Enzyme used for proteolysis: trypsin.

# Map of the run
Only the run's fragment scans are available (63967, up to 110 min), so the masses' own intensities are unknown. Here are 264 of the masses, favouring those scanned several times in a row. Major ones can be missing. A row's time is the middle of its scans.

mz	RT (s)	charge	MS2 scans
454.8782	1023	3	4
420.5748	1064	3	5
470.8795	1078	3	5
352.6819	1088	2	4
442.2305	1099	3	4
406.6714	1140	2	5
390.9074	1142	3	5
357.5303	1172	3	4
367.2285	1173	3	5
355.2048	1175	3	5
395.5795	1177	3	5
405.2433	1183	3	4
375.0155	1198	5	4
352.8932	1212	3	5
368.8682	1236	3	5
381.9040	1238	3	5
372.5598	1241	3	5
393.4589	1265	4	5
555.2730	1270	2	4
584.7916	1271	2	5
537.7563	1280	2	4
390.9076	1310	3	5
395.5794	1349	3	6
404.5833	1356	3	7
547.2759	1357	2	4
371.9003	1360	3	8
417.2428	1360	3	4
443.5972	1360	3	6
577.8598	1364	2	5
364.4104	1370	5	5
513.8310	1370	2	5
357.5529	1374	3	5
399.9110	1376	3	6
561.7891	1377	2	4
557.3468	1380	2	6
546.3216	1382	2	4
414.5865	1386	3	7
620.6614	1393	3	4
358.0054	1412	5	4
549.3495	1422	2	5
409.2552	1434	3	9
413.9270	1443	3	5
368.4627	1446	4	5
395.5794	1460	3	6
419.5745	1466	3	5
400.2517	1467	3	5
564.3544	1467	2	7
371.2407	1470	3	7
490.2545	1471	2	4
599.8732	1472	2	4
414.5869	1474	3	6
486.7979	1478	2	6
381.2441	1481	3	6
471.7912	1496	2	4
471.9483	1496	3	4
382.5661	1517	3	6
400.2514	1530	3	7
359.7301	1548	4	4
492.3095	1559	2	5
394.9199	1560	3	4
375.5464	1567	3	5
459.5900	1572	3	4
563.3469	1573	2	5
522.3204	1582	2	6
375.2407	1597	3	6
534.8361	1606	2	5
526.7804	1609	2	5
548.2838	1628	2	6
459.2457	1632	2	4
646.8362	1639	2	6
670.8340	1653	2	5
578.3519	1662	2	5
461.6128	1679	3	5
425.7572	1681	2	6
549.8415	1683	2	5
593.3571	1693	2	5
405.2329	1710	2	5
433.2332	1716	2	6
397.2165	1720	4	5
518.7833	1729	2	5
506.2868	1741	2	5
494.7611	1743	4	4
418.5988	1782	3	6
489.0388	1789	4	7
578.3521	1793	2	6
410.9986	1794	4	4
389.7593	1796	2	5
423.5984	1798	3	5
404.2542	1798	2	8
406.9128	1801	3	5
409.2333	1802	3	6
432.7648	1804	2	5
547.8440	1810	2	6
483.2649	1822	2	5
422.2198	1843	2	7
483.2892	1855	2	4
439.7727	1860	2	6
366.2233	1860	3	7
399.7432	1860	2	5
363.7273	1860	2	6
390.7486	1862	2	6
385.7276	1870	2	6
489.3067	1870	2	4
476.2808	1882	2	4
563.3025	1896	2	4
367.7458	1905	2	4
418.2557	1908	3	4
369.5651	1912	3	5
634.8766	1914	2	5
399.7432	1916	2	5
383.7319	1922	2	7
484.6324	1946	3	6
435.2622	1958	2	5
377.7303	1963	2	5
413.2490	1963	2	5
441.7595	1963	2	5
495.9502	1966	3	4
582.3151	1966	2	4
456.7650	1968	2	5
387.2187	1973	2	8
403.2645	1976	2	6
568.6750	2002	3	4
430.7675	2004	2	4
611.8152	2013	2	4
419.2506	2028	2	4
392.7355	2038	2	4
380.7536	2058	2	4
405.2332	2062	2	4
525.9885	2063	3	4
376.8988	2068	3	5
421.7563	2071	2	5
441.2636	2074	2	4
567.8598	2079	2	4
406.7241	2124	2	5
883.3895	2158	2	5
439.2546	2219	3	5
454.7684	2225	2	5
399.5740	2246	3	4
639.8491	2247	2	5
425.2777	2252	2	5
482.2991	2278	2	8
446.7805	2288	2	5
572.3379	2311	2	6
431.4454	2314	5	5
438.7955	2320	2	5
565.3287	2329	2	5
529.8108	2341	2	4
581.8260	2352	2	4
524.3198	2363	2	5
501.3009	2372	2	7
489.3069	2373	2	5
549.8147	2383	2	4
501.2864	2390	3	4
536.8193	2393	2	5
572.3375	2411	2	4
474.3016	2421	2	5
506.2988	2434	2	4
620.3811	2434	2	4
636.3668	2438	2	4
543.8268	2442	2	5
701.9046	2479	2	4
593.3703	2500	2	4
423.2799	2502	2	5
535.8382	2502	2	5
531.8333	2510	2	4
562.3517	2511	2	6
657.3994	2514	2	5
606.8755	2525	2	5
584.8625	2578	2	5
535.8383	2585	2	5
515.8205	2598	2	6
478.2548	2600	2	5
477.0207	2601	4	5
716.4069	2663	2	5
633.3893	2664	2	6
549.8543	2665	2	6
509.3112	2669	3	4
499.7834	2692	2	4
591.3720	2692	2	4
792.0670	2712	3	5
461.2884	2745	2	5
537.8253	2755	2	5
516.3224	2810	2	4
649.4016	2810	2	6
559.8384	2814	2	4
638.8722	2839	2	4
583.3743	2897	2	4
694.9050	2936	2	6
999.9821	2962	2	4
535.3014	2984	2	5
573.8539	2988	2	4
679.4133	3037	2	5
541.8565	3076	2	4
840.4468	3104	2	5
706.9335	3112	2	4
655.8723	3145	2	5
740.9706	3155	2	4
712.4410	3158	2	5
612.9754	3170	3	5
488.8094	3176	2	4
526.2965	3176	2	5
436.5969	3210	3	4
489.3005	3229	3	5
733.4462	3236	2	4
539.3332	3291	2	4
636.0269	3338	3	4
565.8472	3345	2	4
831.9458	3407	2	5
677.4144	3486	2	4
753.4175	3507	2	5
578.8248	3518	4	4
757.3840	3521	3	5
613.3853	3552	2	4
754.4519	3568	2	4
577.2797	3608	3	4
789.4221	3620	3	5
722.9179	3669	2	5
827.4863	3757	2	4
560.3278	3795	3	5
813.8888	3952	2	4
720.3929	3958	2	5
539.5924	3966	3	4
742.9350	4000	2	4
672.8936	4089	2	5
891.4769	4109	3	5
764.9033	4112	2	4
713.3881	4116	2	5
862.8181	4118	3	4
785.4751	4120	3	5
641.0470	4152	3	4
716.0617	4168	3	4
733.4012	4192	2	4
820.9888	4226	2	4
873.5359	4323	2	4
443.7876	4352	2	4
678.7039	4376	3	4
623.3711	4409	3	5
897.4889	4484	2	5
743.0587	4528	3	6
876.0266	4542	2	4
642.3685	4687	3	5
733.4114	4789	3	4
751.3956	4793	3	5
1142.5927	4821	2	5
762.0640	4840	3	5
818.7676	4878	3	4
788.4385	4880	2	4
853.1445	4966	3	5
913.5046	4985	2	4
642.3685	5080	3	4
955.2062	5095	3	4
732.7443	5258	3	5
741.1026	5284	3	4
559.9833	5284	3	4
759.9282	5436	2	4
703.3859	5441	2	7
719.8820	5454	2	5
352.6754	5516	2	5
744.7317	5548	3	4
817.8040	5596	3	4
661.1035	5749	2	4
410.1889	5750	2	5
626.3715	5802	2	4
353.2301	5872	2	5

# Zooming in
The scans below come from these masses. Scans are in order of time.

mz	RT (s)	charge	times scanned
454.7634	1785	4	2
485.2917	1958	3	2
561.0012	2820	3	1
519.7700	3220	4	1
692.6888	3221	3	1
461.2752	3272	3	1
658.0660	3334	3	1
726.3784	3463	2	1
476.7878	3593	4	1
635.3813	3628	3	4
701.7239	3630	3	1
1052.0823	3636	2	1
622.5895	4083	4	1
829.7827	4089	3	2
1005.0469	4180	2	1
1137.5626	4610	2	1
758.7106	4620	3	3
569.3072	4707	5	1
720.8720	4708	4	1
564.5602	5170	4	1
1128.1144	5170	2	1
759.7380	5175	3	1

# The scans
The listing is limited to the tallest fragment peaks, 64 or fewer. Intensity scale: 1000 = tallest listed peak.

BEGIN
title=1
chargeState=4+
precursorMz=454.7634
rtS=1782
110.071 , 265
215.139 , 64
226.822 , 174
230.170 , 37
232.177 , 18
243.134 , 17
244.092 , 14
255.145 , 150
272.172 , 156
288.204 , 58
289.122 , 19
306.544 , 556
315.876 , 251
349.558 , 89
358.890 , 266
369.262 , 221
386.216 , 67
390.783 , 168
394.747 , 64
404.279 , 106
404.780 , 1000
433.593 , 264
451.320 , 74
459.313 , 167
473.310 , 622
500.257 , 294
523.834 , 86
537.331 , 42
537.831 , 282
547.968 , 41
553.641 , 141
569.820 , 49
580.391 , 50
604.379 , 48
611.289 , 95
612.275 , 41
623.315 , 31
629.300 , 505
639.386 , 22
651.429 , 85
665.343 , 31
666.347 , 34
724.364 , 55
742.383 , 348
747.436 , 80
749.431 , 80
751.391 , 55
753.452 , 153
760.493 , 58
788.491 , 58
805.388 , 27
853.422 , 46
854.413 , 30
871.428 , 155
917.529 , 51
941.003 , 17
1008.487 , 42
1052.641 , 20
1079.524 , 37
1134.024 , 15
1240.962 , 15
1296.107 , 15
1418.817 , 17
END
Matched peaks:
272.172: y2
386.216: y3
500.257: y4
629.300: y5
742.383: y6
871.428: y7
1008.487: y8
1079.524: y9
369.262: b1 2+
404.780: b2 2+
473.310: b3 2+
315.876: b3 3+
537.831: b4 2+
358.890: b4 3+
255.145: y2-NH3
611.289: y5-H2O
612.275: y5-NH3
853.422: y7-H2O
215.139: int(Q(deam)I-CO)
243.134: int(Q(deam)I)
244.092: int(EN)
110.071: imm(H)
Match: (tmtpro)-K(tmtpro)AHQ(deam)IENNPR - 99%

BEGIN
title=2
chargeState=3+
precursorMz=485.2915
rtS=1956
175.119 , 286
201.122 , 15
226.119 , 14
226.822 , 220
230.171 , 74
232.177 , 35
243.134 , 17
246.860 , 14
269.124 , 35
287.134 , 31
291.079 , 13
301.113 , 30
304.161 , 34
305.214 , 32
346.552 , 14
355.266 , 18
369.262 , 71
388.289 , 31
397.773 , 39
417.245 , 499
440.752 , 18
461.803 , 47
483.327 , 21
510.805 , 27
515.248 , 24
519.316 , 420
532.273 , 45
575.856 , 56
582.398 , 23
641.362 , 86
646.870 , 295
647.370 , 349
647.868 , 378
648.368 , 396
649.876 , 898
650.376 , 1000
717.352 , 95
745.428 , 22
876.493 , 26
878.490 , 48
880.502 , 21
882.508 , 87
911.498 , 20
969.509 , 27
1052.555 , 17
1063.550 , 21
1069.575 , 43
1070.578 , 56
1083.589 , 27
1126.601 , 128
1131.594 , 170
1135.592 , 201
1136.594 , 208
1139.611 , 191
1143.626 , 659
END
Matched peaks:
175.119: y1
304.161: y2
417.245: y3
532.273: y4
717.352: y6
369.262: b1 2+
397.773: b2 2+
461.803: b3 2+
519.316: b4 2+
575.856: b5 2+
287.134: y2-NH3
515.248: y4-NH3
510.805: b4-NH3 2+
301.113: int(GQD)
305.214: intact tag
Match: (tmtpro)-K(tmtpro)GQDIER - 99%

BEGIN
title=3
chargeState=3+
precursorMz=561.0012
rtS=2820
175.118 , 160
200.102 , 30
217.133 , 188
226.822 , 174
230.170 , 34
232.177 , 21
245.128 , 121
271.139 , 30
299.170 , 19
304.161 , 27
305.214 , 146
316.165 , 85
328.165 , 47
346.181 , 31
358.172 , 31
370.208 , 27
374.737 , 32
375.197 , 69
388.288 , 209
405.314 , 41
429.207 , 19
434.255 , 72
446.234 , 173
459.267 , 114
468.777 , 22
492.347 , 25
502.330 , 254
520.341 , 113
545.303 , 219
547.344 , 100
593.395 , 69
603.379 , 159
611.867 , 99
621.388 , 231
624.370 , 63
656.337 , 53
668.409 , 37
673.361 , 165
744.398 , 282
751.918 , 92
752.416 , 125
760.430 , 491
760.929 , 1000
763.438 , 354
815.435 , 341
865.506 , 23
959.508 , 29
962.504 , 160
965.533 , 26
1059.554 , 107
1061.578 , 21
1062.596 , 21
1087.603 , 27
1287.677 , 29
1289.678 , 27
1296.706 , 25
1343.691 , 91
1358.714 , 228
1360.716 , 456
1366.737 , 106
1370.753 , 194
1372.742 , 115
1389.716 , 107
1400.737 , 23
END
Matched peaks:
175.118: y1
346.181: y3
459.267: y4
624.370: y8 2+
434.255: b1
547.344: b2
611.867: b5 2+
668.409: b6 2+
305.214: intact tag
Match: (tmtpro)-ELNK(tmtpro)ELGNR - 90%

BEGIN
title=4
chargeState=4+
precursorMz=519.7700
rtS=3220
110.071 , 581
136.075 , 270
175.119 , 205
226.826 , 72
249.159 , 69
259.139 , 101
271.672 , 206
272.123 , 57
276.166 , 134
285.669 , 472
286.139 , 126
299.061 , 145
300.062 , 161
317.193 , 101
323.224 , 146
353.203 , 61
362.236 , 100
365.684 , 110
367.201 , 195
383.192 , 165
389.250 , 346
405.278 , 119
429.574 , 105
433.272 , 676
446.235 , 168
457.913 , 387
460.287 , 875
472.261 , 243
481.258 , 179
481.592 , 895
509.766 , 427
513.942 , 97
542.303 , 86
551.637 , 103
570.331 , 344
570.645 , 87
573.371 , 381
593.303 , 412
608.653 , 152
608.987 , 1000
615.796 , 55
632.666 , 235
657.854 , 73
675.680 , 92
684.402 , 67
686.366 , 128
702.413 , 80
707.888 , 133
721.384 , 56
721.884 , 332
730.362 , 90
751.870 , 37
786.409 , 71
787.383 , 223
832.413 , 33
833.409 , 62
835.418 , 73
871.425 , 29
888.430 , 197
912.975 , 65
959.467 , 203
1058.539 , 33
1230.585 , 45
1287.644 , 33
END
Matched peaks:
175.119: y1
317.193: y3
446.235: y4
593.303: y5
730.362: y6
365.684: y6 2+
787.383: y7
888.430: y8
959.467: y9
1058.539: y10
1230.585: y12
615.796: y12 2+
362.236: b1
433.272: b2
570.331: b3
285.669: b3 2+
367.201: b4 2+
509.766: b7 2+
871.425: b14-H2O 2+
405.278: a2
272.123: int(GDV)
286.139: int(LGD)
110.071: imm(H)
136.075: imm(Y)
Match: (tmtpro)-GAHYLGDVATGHFEAAR - 99%

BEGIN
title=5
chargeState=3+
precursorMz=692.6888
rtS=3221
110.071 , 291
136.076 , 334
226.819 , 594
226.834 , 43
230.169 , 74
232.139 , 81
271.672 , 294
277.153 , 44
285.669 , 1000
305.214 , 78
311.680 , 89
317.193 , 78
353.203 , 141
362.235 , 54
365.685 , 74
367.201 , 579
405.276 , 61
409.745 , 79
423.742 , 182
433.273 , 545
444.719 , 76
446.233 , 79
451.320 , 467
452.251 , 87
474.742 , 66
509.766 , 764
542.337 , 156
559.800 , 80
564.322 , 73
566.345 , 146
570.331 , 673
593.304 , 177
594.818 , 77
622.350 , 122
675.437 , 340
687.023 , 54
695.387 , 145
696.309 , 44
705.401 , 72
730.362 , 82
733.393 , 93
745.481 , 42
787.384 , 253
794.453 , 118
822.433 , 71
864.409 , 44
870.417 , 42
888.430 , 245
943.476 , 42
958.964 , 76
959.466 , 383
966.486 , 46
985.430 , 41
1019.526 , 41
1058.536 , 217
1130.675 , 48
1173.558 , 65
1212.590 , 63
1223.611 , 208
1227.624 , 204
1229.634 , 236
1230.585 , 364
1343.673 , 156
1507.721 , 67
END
The same neutral mass as scan 4, in a different charge state and at about the same time. Recurring here: scan 4's y5, y6, y6 2+, y7, y8, y9, y10 and y12.
Matched peaks:
317.193: y3
446.233: y4
593.304: y5
730.362: y6
365.685: y6 2+
787.384: y7
888.430: y8
444.719: y8 2+
959.466: y9
1058.536: y10
1173.558: y11
1230.585: y12
1343.673: y13
362.235: b1
433.273: b2
570.331: b3
285.669: b3 2+
733.393: b4
367.201: b4 2+
423.742: b5 2+
452.251: b6 2+
509.766: b7 2+
594.818: b9 2+
870.417: y8-H2O
405.276: a2
542.337: a3
705.401: a4
277.153: int(YL)
110.071: imm(H)
136.076: imm(Y)
305.214: intact tag
Match: (tmtpro)-GAHYLGDVATGHFEAAR - 99%

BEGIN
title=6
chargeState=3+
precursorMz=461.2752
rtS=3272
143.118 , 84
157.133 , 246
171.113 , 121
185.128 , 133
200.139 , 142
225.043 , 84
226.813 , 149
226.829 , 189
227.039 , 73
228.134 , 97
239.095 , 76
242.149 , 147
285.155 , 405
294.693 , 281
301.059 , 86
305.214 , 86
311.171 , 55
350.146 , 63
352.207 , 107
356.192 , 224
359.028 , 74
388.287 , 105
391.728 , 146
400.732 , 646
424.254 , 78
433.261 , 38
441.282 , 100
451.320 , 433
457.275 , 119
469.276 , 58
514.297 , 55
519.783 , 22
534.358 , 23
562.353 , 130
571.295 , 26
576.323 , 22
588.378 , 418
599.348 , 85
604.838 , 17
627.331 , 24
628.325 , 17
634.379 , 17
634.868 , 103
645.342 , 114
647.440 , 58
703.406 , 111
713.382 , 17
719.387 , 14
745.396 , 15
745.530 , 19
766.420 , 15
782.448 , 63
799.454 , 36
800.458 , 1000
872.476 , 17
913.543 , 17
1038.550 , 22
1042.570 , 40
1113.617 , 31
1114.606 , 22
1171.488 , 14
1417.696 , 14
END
Matched peaks:
451.320: y1
588.378: y2
294.693: y2 2+
703.406: y3
352.207: y3 2+
800.458: y4
400.732: y4 2+
913.543: y5
457.275: y5 2+
514.297: y6 2+
599.348: y8 2+
634.868: y9 2+
185.128: b2
242.149: b3
469.276: b5
782.448: y4-H2O
391.728: y4-H2O 2+
157.133: a2
441.282: a5
143.118: int(GI-CO)
171.113: int(GI)
200.139: int(IN-CO)
228.134: int(IN)
285.155: int(GIN)
350.146: int(PDH)
356.192: int(AGIN)
305.214: intact tag
Match: IAGINIPDHK(tmtpro) - 99%

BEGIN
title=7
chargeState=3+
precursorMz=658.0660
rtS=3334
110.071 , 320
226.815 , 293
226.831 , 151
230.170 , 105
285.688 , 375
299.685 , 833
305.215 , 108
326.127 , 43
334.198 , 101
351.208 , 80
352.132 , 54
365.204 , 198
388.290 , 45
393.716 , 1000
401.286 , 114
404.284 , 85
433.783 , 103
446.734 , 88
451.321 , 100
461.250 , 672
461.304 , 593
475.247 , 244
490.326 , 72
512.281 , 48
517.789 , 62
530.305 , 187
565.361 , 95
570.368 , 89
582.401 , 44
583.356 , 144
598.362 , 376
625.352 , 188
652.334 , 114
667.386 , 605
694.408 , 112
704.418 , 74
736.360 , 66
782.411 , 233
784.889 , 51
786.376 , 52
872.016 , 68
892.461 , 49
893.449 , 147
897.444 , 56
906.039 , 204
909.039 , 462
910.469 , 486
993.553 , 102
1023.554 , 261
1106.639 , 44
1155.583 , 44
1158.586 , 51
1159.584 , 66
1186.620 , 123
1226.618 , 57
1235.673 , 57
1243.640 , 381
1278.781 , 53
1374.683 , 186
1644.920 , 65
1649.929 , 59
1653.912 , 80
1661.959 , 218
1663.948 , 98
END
Matched peaks:
451.321: y1
565.361: y2
694.408: y3
993.553: y6
1106.639: y7
1235.673: y8
433.783: b2 2+
490.326: b3 2+
583.356: b5 2+
1278.781: b6
704.418: b7 2+
305.215: intact tag
Match: (tmtpro)-K(tmtpro)EIGELENK(tmtpro) - 90%
Another precursor seems to contribute: (tmtpro)-VGHMGYIQDHELIR, charge 3, m/z 658.02; its peaks: y3 401.286, b2 461.304, b3 598.362, y5 667.386, y6 782.411, y7 910.469, y8 1023.554, y9 1186.620, y10 1243.640, y11 1374.683

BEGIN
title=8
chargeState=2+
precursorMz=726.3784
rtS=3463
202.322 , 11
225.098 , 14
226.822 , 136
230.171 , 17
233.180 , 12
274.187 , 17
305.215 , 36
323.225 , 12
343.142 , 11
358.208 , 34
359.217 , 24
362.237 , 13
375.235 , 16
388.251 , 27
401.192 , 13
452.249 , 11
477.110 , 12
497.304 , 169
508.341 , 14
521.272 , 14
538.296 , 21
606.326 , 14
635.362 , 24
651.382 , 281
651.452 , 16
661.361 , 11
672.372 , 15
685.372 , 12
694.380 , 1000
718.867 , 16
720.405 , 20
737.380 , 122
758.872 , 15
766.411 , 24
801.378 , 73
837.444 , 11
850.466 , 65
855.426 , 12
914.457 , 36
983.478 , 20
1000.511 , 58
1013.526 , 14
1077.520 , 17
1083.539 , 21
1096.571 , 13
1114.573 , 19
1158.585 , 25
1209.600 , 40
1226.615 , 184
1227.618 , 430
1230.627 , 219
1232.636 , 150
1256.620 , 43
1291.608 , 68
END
Matched peaks:
274.187: y2
375.235: y3
538.296: y4
651.382: y5
766.411: y6
837.444: y7
1000.511: y8
452.249: b1
801.378: b4
914.457: b5
1077.520: b6
358.208: y3-NH3
521.272: y4-NH3
983.478: y8-NH3
737.380: b4-CH4SO
850.466: b5-CH4SO
1013.526: b6-CH4SO
1114.573: b7-CH4SO
694.380: parent-CH4SO 2+
305.215: intact tag
Match: (tmtpro)-M(ox)YADIYTVR - 99%

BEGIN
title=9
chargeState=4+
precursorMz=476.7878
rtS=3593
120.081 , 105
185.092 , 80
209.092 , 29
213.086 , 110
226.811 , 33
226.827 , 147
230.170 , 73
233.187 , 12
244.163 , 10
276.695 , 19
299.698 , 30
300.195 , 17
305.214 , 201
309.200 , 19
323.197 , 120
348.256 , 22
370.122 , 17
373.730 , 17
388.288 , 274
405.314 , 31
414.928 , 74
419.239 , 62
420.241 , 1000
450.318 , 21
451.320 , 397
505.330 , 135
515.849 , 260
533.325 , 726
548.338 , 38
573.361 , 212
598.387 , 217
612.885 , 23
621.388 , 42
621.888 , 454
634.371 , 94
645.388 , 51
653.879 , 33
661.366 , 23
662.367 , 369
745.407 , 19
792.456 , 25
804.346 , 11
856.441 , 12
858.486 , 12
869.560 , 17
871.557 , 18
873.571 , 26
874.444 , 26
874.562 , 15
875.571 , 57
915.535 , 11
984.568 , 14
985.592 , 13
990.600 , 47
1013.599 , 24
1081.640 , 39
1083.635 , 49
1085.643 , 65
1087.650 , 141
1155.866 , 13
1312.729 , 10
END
Matched peaks:
451.320: y1
598.387: y2
299.698: y2 2+
515.849: y3 2+
573.361: y4 2+
621.888: y5 2+
414.928: y5 3+
420.241: b1
533.325: b2
662.367: b3
874.444: b5
653.879: b6 2+
612.885: y5-H2O 2+
856.441: b5-H2O
505.330: a2
634.371: a3
185.092: int(PD-CO)
213.086: int(PD)
548.338: int(DK(tmtpro))
645.388: int(PDK(tmtpro))
792.456: int(PDK(tmtpro)F)
120.081: imm(F)
305.214: intact tag
Match: (tmtpro)-DIEPDK(tmtpro)FK(tmtpro) - 99%

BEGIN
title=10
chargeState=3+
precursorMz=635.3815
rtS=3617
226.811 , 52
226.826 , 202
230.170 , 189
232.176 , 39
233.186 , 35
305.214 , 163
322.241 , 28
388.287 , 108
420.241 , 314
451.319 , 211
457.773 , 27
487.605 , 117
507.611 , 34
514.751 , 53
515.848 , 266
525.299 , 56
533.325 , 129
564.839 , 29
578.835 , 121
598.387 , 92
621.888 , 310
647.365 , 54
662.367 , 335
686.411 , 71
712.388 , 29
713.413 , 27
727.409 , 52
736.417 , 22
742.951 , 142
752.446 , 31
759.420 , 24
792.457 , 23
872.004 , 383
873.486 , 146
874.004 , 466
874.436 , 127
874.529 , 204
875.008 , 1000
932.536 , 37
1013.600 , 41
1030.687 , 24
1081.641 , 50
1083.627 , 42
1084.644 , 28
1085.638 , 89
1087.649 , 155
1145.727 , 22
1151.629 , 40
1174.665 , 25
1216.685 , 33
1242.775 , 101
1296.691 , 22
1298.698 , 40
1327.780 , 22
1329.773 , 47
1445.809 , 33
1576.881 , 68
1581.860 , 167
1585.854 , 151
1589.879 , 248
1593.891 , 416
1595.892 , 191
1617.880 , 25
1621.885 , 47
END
Same neutral mass as scan 9, in a different charge state and at about the same time. The peaks in common include scan 9's b1, b2, b3, y1, y2, y3 2+ and y5 2+.
Matched peaks:
451.319: y1
598.387: y2
1030.687: y3
515.848: y3 2+
1145.727: y4
1242.775: y5
621.888: y5 2+
686.411: y6 2+
742.951: y7 2+
420.241: b1
533.325: b2
662.367: b3
759.420: b4
727.409: b7 2+
792.457: int(PDK(tmtpro)F)
305.214: intact tag
Match: (tmtpro)-DIEPDK(tmtpro)FK(tmtpro) - 99%

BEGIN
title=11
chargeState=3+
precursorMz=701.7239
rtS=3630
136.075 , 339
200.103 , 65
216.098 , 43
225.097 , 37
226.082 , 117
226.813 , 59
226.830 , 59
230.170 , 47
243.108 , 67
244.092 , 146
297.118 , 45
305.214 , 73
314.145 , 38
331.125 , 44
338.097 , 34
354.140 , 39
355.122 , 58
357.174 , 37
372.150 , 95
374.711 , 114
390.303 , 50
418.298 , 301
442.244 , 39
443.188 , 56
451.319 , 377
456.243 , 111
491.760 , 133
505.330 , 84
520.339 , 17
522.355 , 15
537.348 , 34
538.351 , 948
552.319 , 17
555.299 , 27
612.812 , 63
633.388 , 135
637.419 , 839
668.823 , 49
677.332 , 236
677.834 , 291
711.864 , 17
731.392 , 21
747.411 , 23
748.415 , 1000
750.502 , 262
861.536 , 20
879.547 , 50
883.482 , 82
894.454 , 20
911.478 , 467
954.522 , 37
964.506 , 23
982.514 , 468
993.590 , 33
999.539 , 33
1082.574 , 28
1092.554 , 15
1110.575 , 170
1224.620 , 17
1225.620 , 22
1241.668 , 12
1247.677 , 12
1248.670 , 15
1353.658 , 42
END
Matched peaks:
451.319: y1
538.351: y2
637.419: y3
750.502: y4
879.547: y5
993.590: y6
418.298: b1
505.330: b2
633.388: b3
748.415: b4
911.478: b5
982.514: b6
1110.575: b7
1224.620: b8
1353.658: b9
520.339: y2-H2O
861.536: y5-H2O
552.319: y7-H2O 2+
731.392: b4-NH3
894.454: b5-NH3
964.506: b6-H2O
1092.554: b7-H2O
390.303: a1
883.482: a5
954.522: a6
1082.574: a7
200.103: int(AQ)
216.098: int(SQ)
243.108: int(QN)
244.092: int(QD)
314.145: int(AQN)
331.125: int(SQD)
354.140: int(QNE-H2O)
357.174: int(NEI)
372.150: int(QNE)
443.188: int(AQNE)
456.243: int(NEIV)
136.075: imm(Y)
305.214: intact tag
1225.620: b8 iso1
Match: (tmtpro)-ISQDYAQNEIVSK(tmtpro) - 99%

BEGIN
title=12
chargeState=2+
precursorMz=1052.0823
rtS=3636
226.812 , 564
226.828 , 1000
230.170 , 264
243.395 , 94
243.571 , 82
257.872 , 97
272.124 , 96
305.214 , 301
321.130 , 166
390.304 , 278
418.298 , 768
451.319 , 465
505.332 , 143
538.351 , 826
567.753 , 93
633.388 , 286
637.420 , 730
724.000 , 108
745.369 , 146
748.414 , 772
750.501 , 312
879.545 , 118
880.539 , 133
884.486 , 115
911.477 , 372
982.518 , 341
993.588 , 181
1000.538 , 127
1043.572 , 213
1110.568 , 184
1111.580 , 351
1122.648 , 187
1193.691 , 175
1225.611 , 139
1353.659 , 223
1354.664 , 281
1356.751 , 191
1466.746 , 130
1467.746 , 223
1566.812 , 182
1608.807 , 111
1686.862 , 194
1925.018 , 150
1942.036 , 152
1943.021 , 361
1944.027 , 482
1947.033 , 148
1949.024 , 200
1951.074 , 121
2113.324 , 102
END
Same neutral mass as scan 11, at another charge and at about the same time. The peaks in common include that scan's b7, b9, y1, y2, y3, y4, y5 and y6.
Matched peaks:
451.319: y1
538.351: y2
637.420: y3
750.501: y4
879.545: y5
993.588: y6
418.298: b1
505.332: b2
633.388: b3
748.414: b4
911.477: b5
982.518: b6
1110.568: b7
1353.659: b9
1466.746: b10
390.304: a1
1043.572: parent-NH3 2+
305.214: intact tag
1354.664: b9 iso1
1467.746: b10 iso1
Match: (tmtpro)-ISQDYAQNEIVSK(tmtpro) - 99%

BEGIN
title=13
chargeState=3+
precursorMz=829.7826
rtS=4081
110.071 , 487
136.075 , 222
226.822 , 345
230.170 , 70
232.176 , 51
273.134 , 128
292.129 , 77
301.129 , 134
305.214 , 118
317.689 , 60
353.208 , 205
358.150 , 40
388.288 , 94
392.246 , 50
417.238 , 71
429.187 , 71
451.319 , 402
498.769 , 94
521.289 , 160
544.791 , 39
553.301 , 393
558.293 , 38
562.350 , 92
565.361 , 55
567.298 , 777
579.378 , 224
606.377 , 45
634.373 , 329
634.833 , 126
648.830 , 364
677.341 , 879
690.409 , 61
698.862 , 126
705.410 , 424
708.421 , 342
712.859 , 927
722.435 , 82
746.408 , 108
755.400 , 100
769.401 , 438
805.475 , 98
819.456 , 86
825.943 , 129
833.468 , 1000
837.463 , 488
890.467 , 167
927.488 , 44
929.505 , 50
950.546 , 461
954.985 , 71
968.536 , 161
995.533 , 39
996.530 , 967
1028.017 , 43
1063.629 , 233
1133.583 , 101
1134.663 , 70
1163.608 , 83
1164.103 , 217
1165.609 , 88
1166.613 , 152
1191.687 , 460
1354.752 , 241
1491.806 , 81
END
Matched peaks:
451.319: y1
579.378: y2
708.421: y3
837.463: y4
950.546: y5
1063.629: y6
1134.663: y7
1191.687: y8
1354.752: y9
1491.806: y10
746.408: y10 2+
927.488: y13 2+
392.246: b1
521.289: b2
634.373: b3
705.410: b4
833.468: b5
996.530: b6
1133.583: b7
567.298: b7 2+
648.830: b8 2+
677.341: b9 2+
712.859: b10 2+
769.401: b11 2+
825.943: b12 2+
890.467: b13 2+
954.985: b14 2+
562.350: y2-NH3
690.409: y3-H2O
819.456: y4-H2O
558.293: b7-H2O 2+
606.377: a3
805.475: a5
968.536: a6
273.134: int(YH-CO)
292.129: int(QY)
301.129: int(YH)
358.150: int(HYG)
429.187: int(QYH)
110.071: imm(H)
136.075: imm(Y)
305.214: intact tag
Match: (tmtpro)-SELAQYHYGALLEEQK(tmtpro) - 99%

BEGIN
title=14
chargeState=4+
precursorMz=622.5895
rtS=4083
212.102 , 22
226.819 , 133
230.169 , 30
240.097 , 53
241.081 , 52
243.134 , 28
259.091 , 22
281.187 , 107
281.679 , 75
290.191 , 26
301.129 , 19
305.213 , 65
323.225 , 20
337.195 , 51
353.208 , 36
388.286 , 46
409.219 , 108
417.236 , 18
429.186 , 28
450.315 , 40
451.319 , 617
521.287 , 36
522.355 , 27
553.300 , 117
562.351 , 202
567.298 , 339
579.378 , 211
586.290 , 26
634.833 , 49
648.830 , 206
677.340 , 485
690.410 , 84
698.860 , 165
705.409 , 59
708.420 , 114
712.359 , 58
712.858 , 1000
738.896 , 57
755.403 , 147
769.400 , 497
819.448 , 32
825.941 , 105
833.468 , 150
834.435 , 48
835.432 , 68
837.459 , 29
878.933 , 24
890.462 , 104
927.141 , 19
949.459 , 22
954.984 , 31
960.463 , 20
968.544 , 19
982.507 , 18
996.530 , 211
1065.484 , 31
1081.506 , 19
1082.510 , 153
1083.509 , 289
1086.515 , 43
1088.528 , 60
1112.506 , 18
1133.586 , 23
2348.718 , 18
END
The same neutral mass as scan 13, at another charge and at about the same time. Recurring here: scan 13's b11 2+, b12 2+, b13 2+, b14 2+, y1, y2, y3 and y4.
Matched peaks:
451.319: y1
579.378: y2
290.191: y2 2+
708.420: y3
837.459: y4
521.287: b2
705.409: b4
833.468: b5
996.530: b6
1133.586: b7
567.298: b7 2+
648.830: b8 2+
677.340: b9 2+
712.858: b10 2+
769.400: b11 2+
825.941: b12 2+
890.462: b13 2+
954.984: b14 2+
562.351: y2-NH3
281.679: y2-NH3 2+
690.410: y3-H2O
819.448: y4-H2O
241.081: int(EE-H2O)
243.134: int(EL)
259.091: int(EE)
301.129: int(YH)
429.186: int(QYH)
305.213: intact tag
Match: (tmtpro)-SELAQYHYGALLEEQK(tmtpro) - 99%

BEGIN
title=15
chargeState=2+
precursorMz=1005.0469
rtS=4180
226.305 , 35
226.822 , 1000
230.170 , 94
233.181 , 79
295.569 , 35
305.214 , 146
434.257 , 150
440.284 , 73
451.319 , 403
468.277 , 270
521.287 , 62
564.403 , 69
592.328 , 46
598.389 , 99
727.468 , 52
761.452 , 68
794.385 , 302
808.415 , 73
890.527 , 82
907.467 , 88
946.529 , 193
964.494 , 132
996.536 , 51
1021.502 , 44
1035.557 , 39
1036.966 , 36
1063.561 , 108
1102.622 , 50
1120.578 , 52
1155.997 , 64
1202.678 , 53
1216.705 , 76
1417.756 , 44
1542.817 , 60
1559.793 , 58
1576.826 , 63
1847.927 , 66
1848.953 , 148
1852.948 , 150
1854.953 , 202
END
Matched peaks:
451.319: y1
598.389: y2
761.452: y3
946.529: y6
1102.622: y8
1417.756: y11
434.257: b1
521.287: b2
592.328: b3
794.385: b5
907.467: b6
964.494: b7
1063.561: b8
1120.578: b9
1035.557: a8
996.536: parent-NH3 2+
305.214: intact tag
Match: (tmtpro)-ESASDLGVGGAYFK(tmtpro) - 99%

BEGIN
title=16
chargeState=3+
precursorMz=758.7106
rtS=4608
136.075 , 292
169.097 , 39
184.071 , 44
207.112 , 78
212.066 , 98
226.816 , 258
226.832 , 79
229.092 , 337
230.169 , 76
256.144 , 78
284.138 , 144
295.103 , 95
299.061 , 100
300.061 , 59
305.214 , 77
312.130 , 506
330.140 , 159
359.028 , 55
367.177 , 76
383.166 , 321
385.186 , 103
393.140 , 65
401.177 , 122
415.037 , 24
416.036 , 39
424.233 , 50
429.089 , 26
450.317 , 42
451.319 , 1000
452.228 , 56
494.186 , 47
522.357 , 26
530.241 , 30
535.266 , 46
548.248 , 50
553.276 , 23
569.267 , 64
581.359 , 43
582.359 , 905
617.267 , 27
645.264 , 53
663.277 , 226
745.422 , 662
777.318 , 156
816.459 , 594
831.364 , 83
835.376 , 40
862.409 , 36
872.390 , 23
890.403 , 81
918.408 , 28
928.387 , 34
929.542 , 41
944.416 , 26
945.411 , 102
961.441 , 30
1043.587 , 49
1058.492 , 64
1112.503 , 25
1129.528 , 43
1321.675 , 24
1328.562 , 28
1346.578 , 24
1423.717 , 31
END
Matched peaks:
451.319: y1
582.359: y2
745.422: y3
816.459: y4
929.542: y5
1043.587: y6
1321.675: y8
229.092: b2
330.140: b3
401.177: b4
569.267: b6
212.066: b2-NH3
312.130: b3-H2O
383.166: b4-H2O
835.376: b8-NH3
1328.562: b12-NH3
169.097: int(AP)
256.144: int(PW-CO)
284.138: int(PW)
367.177: int(PWT-H2O)
385.186: int(PWT)
393.140: int(YDN)
452.228: int(PAPW)
494.186: int(TYDN)
548.248: int(PWTY)
553.276: int(PAPWT)
663.277: int(PWTYD)
777.318: int(PWTYDN)
136.075: imm(Y)
305.214: intact tag
Match: NNTAPAPWTYDNIAYMK(tmtpro) - 99%

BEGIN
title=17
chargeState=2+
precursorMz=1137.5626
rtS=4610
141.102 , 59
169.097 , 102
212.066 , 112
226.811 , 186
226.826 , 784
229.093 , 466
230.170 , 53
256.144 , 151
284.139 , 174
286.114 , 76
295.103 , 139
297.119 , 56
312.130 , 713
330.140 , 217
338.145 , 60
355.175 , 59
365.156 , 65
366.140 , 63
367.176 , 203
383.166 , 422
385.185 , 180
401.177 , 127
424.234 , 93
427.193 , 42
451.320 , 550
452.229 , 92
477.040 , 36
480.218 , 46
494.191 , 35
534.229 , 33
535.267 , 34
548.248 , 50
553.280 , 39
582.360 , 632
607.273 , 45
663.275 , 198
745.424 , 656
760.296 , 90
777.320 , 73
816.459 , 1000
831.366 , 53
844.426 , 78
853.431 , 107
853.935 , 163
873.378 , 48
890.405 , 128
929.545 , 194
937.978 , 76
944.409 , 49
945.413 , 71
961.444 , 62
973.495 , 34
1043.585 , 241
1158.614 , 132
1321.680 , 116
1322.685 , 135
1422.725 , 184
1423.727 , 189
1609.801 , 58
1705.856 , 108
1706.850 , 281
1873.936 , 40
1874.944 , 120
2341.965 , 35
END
The same neutral mass as scan 16, in a different charge state and at about the same time. Shared peaks include that scan's b4, y1, y2, y3, y4, y5, y6 and y8.
Matched peaks:
451.320: y1
582.360: y2
745.424: y3
816.459: y4
929.545: y5
1043.585: y6
1158.614: y7
1321.680: y8
1422.725: y9
1705.856: y11
853.431: y11 2+
1873.936: y13
229.093: b2
330.140: b3
401.177: b4
844.426: y11-H2O 2+
212.066: b2-NH3
312.130: b3-H2O
383.166: b4-H2O
480.218: b5-H2O
141.102: int(AP-CO)
169.097: int(AP)
256.144: int(PW-CO)
284.139: int(PW)
355.175: int(APW)
367.176: int(PWT-H2O)
385.185: int(PWT)
452.229: int(PAPW)
548.248: int(PWTY)
553.280: int(PAPWT)
663.275: int(PWTYD)
777.320: int(PWTYDN)
853.935: y11 2+ iso1
1322.685: y8 iso1
1423.727: y9 iso1
Match: NNTAPAPWTYDNIAYMK(tmtpro) - 99%

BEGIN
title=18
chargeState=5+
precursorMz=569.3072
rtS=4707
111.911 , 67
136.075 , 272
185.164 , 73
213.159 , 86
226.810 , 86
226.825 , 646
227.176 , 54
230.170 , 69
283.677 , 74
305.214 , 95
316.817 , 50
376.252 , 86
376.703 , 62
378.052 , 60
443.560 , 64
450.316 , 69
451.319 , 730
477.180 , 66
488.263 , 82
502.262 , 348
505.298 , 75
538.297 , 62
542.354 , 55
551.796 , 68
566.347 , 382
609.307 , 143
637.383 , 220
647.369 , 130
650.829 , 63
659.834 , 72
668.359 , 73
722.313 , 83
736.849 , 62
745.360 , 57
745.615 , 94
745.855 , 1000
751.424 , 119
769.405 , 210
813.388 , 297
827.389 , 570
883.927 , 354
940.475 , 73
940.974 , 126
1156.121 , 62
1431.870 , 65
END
Matched peaks:
451.319: y1
566.347: y2
283.677: y2 2+
637.383: y3
751.424: y4
376.252: b1
505.298: b2
668.359: b3
769.405: b4
502.262: b6 2+
551.796: b7 2+
609.307: b8 2+
659.834: b9 2+
745.855: b11 2+
827.389: b12 2+
883.927: b13 2+
940.475: b14 2+
650.829: b9-H2O 2+
736.849: b11-H2O 2+
185.164: int(IV-CO)
213.159: int(IV)
227.176: int(II)
136.075: imm(Y)
305.214: intact tag
940.974: b14 2+ iso1
Match: (tmtpro)-AEYTPHVDTGDYIIVLNADK(tmtpro) - 99%

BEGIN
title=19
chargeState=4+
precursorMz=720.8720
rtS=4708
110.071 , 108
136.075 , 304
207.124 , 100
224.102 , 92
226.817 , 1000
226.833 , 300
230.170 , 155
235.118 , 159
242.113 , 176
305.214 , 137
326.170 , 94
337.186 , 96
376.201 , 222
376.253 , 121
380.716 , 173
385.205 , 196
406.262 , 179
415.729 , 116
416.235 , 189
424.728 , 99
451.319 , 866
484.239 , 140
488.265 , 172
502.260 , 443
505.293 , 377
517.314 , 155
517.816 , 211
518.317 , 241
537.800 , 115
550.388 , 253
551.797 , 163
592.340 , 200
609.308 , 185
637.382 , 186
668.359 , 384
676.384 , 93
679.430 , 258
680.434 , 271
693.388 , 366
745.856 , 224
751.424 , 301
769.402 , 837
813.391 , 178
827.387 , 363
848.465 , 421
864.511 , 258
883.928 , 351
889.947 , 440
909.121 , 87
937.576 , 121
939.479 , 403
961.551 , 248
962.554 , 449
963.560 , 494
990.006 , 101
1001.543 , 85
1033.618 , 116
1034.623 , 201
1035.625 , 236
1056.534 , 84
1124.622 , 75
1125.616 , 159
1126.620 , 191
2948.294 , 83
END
Matched peaks: none made
Match: no reliable match

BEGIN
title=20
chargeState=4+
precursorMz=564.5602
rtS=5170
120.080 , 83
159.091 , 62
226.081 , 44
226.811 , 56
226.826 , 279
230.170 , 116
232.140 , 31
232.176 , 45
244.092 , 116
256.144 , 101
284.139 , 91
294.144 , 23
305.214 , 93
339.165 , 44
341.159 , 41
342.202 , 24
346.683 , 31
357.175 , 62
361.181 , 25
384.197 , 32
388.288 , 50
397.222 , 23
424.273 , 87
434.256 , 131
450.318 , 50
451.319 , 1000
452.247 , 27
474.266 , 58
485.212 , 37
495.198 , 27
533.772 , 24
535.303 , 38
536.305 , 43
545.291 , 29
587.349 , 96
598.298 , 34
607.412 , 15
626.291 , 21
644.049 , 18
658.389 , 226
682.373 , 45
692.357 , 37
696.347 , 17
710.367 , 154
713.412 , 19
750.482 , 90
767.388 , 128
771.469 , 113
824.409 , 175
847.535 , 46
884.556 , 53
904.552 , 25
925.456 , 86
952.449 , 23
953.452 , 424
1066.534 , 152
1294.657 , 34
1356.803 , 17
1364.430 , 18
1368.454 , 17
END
Matched peaks:
451.319: y1
750.482: y3
847.535: y4
424.273: y4 2+
904.552: y5
434.256: b1
710.367: b3
767.388: b4
824.409: b5
953.452: b6
1066.534: b7
1294.657: b9
545.291: b2-H2O
692.357: b3-H2O
535.303: a2
682.373: a3
925.456: a6
226.081: int(GGE-H2O)
244.092: int(GGE)
256.144: int(PW-CO)
284.139: int(PW)
341.159: int(GPW)
342.202: int(LID)
357.175: int(GGEL)
397.222: int(PWL)
120.080: imm(F)
159.091: imm(W)
305.214: intact tag
Match: (tmtpro)-EEFGGELIDGGPWLK(tmtpro) - 99%

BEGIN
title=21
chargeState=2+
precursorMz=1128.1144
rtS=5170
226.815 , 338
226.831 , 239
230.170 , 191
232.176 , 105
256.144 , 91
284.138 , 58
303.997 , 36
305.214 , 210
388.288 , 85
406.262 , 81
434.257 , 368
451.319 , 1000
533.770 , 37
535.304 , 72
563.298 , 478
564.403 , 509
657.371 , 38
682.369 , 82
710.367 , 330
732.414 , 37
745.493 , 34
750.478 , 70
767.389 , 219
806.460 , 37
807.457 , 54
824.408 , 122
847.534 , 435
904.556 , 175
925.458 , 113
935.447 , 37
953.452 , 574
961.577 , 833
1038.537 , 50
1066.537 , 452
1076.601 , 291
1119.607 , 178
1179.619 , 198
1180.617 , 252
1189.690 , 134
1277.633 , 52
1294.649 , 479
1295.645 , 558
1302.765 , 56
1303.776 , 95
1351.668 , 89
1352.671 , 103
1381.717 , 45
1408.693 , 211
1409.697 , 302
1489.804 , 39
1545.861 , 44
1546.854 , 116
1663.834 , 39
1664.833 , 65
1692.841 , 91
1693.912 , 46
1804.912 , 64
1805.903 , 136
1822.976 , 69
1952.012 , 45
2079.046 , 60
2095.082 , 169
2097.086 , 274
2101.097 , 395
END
Same neutral mass as scan 20, in a different charge state and at about the same time. Shared peaks include that scan's b5, b6, b7, b9, y1, y3, y4 and y5.
Matched peaks:
451.319: y1
564.403: y2
750.478: y3
847.534: y4
904.556: y5
961.577: y6
1076.601: y7
1189.690: y8
1302.765: y9
1545.861: y12
434.257: b1
563.298: b2
710.367: b3
767.389: b4
824.408: b5
953.452: b6
1066.537: b7
1179.619: b8
1294.649: b9
1351.668: b10
1408.693: b11
1804.912: b14
935.447: b6-H2O
406.262: a1
535.304: a2
682.369: a3
925.458: a6
1038.537: a7
1119.607: parent-NH3 2+
256.144: int(PW-CO)
284.138: int(PW)
305.214: intact tag
1180.617: b8 iso1
1295.645: b9 iso1
1352.671: b10 iso1
1409.697: b11 iso1
1805.903: b14 iso1
Match: (tmtpro)-EEFGGELIDGGPWLK(tmtpro) - 99%

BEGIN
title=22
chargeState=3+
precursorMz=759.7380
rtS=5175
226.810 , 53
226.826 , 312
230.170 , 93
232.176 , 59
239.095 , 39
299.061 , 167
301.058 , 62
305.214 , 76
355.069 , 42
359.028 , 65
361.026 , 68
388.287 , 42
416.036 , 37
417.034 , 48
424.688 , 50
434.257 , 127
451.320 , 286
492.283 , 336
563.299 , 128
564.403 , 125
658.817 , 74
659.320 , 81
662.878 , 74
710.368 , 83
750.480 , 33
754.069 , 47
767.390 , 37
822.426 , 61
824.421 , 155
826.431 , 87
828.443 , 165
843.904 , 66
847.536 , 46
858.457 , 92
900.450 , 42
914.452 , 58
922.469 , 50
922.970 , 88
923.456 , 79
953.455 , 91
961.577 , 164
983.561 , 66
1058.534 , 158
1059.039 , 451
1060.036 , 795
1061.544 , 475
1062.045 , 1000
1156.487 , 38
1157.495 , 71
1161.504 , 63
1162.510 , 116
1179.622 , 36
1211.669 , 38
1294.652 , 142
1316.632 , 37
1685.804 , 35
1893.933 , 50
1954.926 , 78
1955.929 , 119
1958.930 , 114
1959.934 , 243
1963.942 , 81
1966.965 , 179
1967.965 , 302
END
Against scan 21, the neutral mass is about 21.98 Da heavier. The peaks in common include scan 21's b4, b6, b8, y1, y2, y3, y4 and y6. Shifted by that mass: scan 21's b9 to 1316.632, y8 to 1211.669.
Matched peaks:
451.320: y1
564.403: y2
750.480: y3
847.536: y4
961.577: y6
1211.669: y8
662.878: y9 2+
434.257: b1
563.299: b2
710.368: b3
767.390: b4
953.455: b6
1179.622: b8
1316.632: b9
754.069: parent-NH3 3+
305.214: intact tag
Match: (tmtpro)-EEFGGELIDGGPWLK(tmtpro), carrying a sodium ion in place of a proton (+21.982 Da) at an undetermined site - 90%

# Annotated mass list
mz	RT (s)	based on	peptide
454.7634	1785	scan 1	(tmtpro)-K(tmtpro)AHQ(deam)IENNPR
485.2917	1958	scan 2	(tmtpro)-K(tmtpro)GQDIER
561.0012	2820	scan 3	(tmtpro)-ELNK(tmtpro)ELGNR
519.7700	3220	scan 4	(tmtpro)-GAHYLGDVATGHFEAAR
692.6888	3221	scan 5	(tmtpro)-GAHYLGDVATGHFEAAR
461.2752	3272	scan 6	IAGINIPDHK(tmtpro)
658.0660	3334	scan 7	(tmtpro)-K(tmtpro)EIGELENK(tmtpro)
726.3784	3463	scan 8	(tmtpro)-M(ox)YADIYTVR
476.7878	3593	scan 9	(tmtpro)-DIEPDK(tmtpro)FK(tmtpro)
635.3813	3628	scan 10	(tmtpro)-DIEPDK(tmtpro)FK(tmtpro)
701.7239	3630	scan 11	(tmtpro)-ISQDYAQNEIVSK(tmtpro)
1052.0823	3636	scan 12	(tmtpro)-ISQDYAQNEIVSK(tmtpro)
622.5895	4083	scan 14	(tmtpro)-SELAQYHYGALLEEQK(tmtpro)
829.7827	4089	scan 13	(tmtpro)-SELAQYHYGALLEEQK(tmtpro)
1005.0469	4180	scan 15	(tmtpro)-ESASDLGVGGAYFK(tmtpro)
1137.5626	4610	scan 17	NNTAPAPWTYDNIAYMK(tmtpro)
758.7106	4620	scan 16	NNTAPAPWTYDNIAYMK(tmtpro)
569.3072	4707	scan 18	(tmtpro)-AEYTPHVDTGDYIIVLNADK(tmtpro)
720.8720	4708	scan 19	unknown
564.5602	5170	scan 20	(tmtpro)-EEFGGELIDGGPWLK(tmtpro)
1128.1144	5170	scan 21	(tmtpro)-EEFGGELIDGGPWLK(tmtpro)
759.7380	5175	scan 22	(tmtpro)-EEFGGELIDGGPWLK(tmtpro) with a sodium ion in place of a proton (+21.982 Da); the site is not settled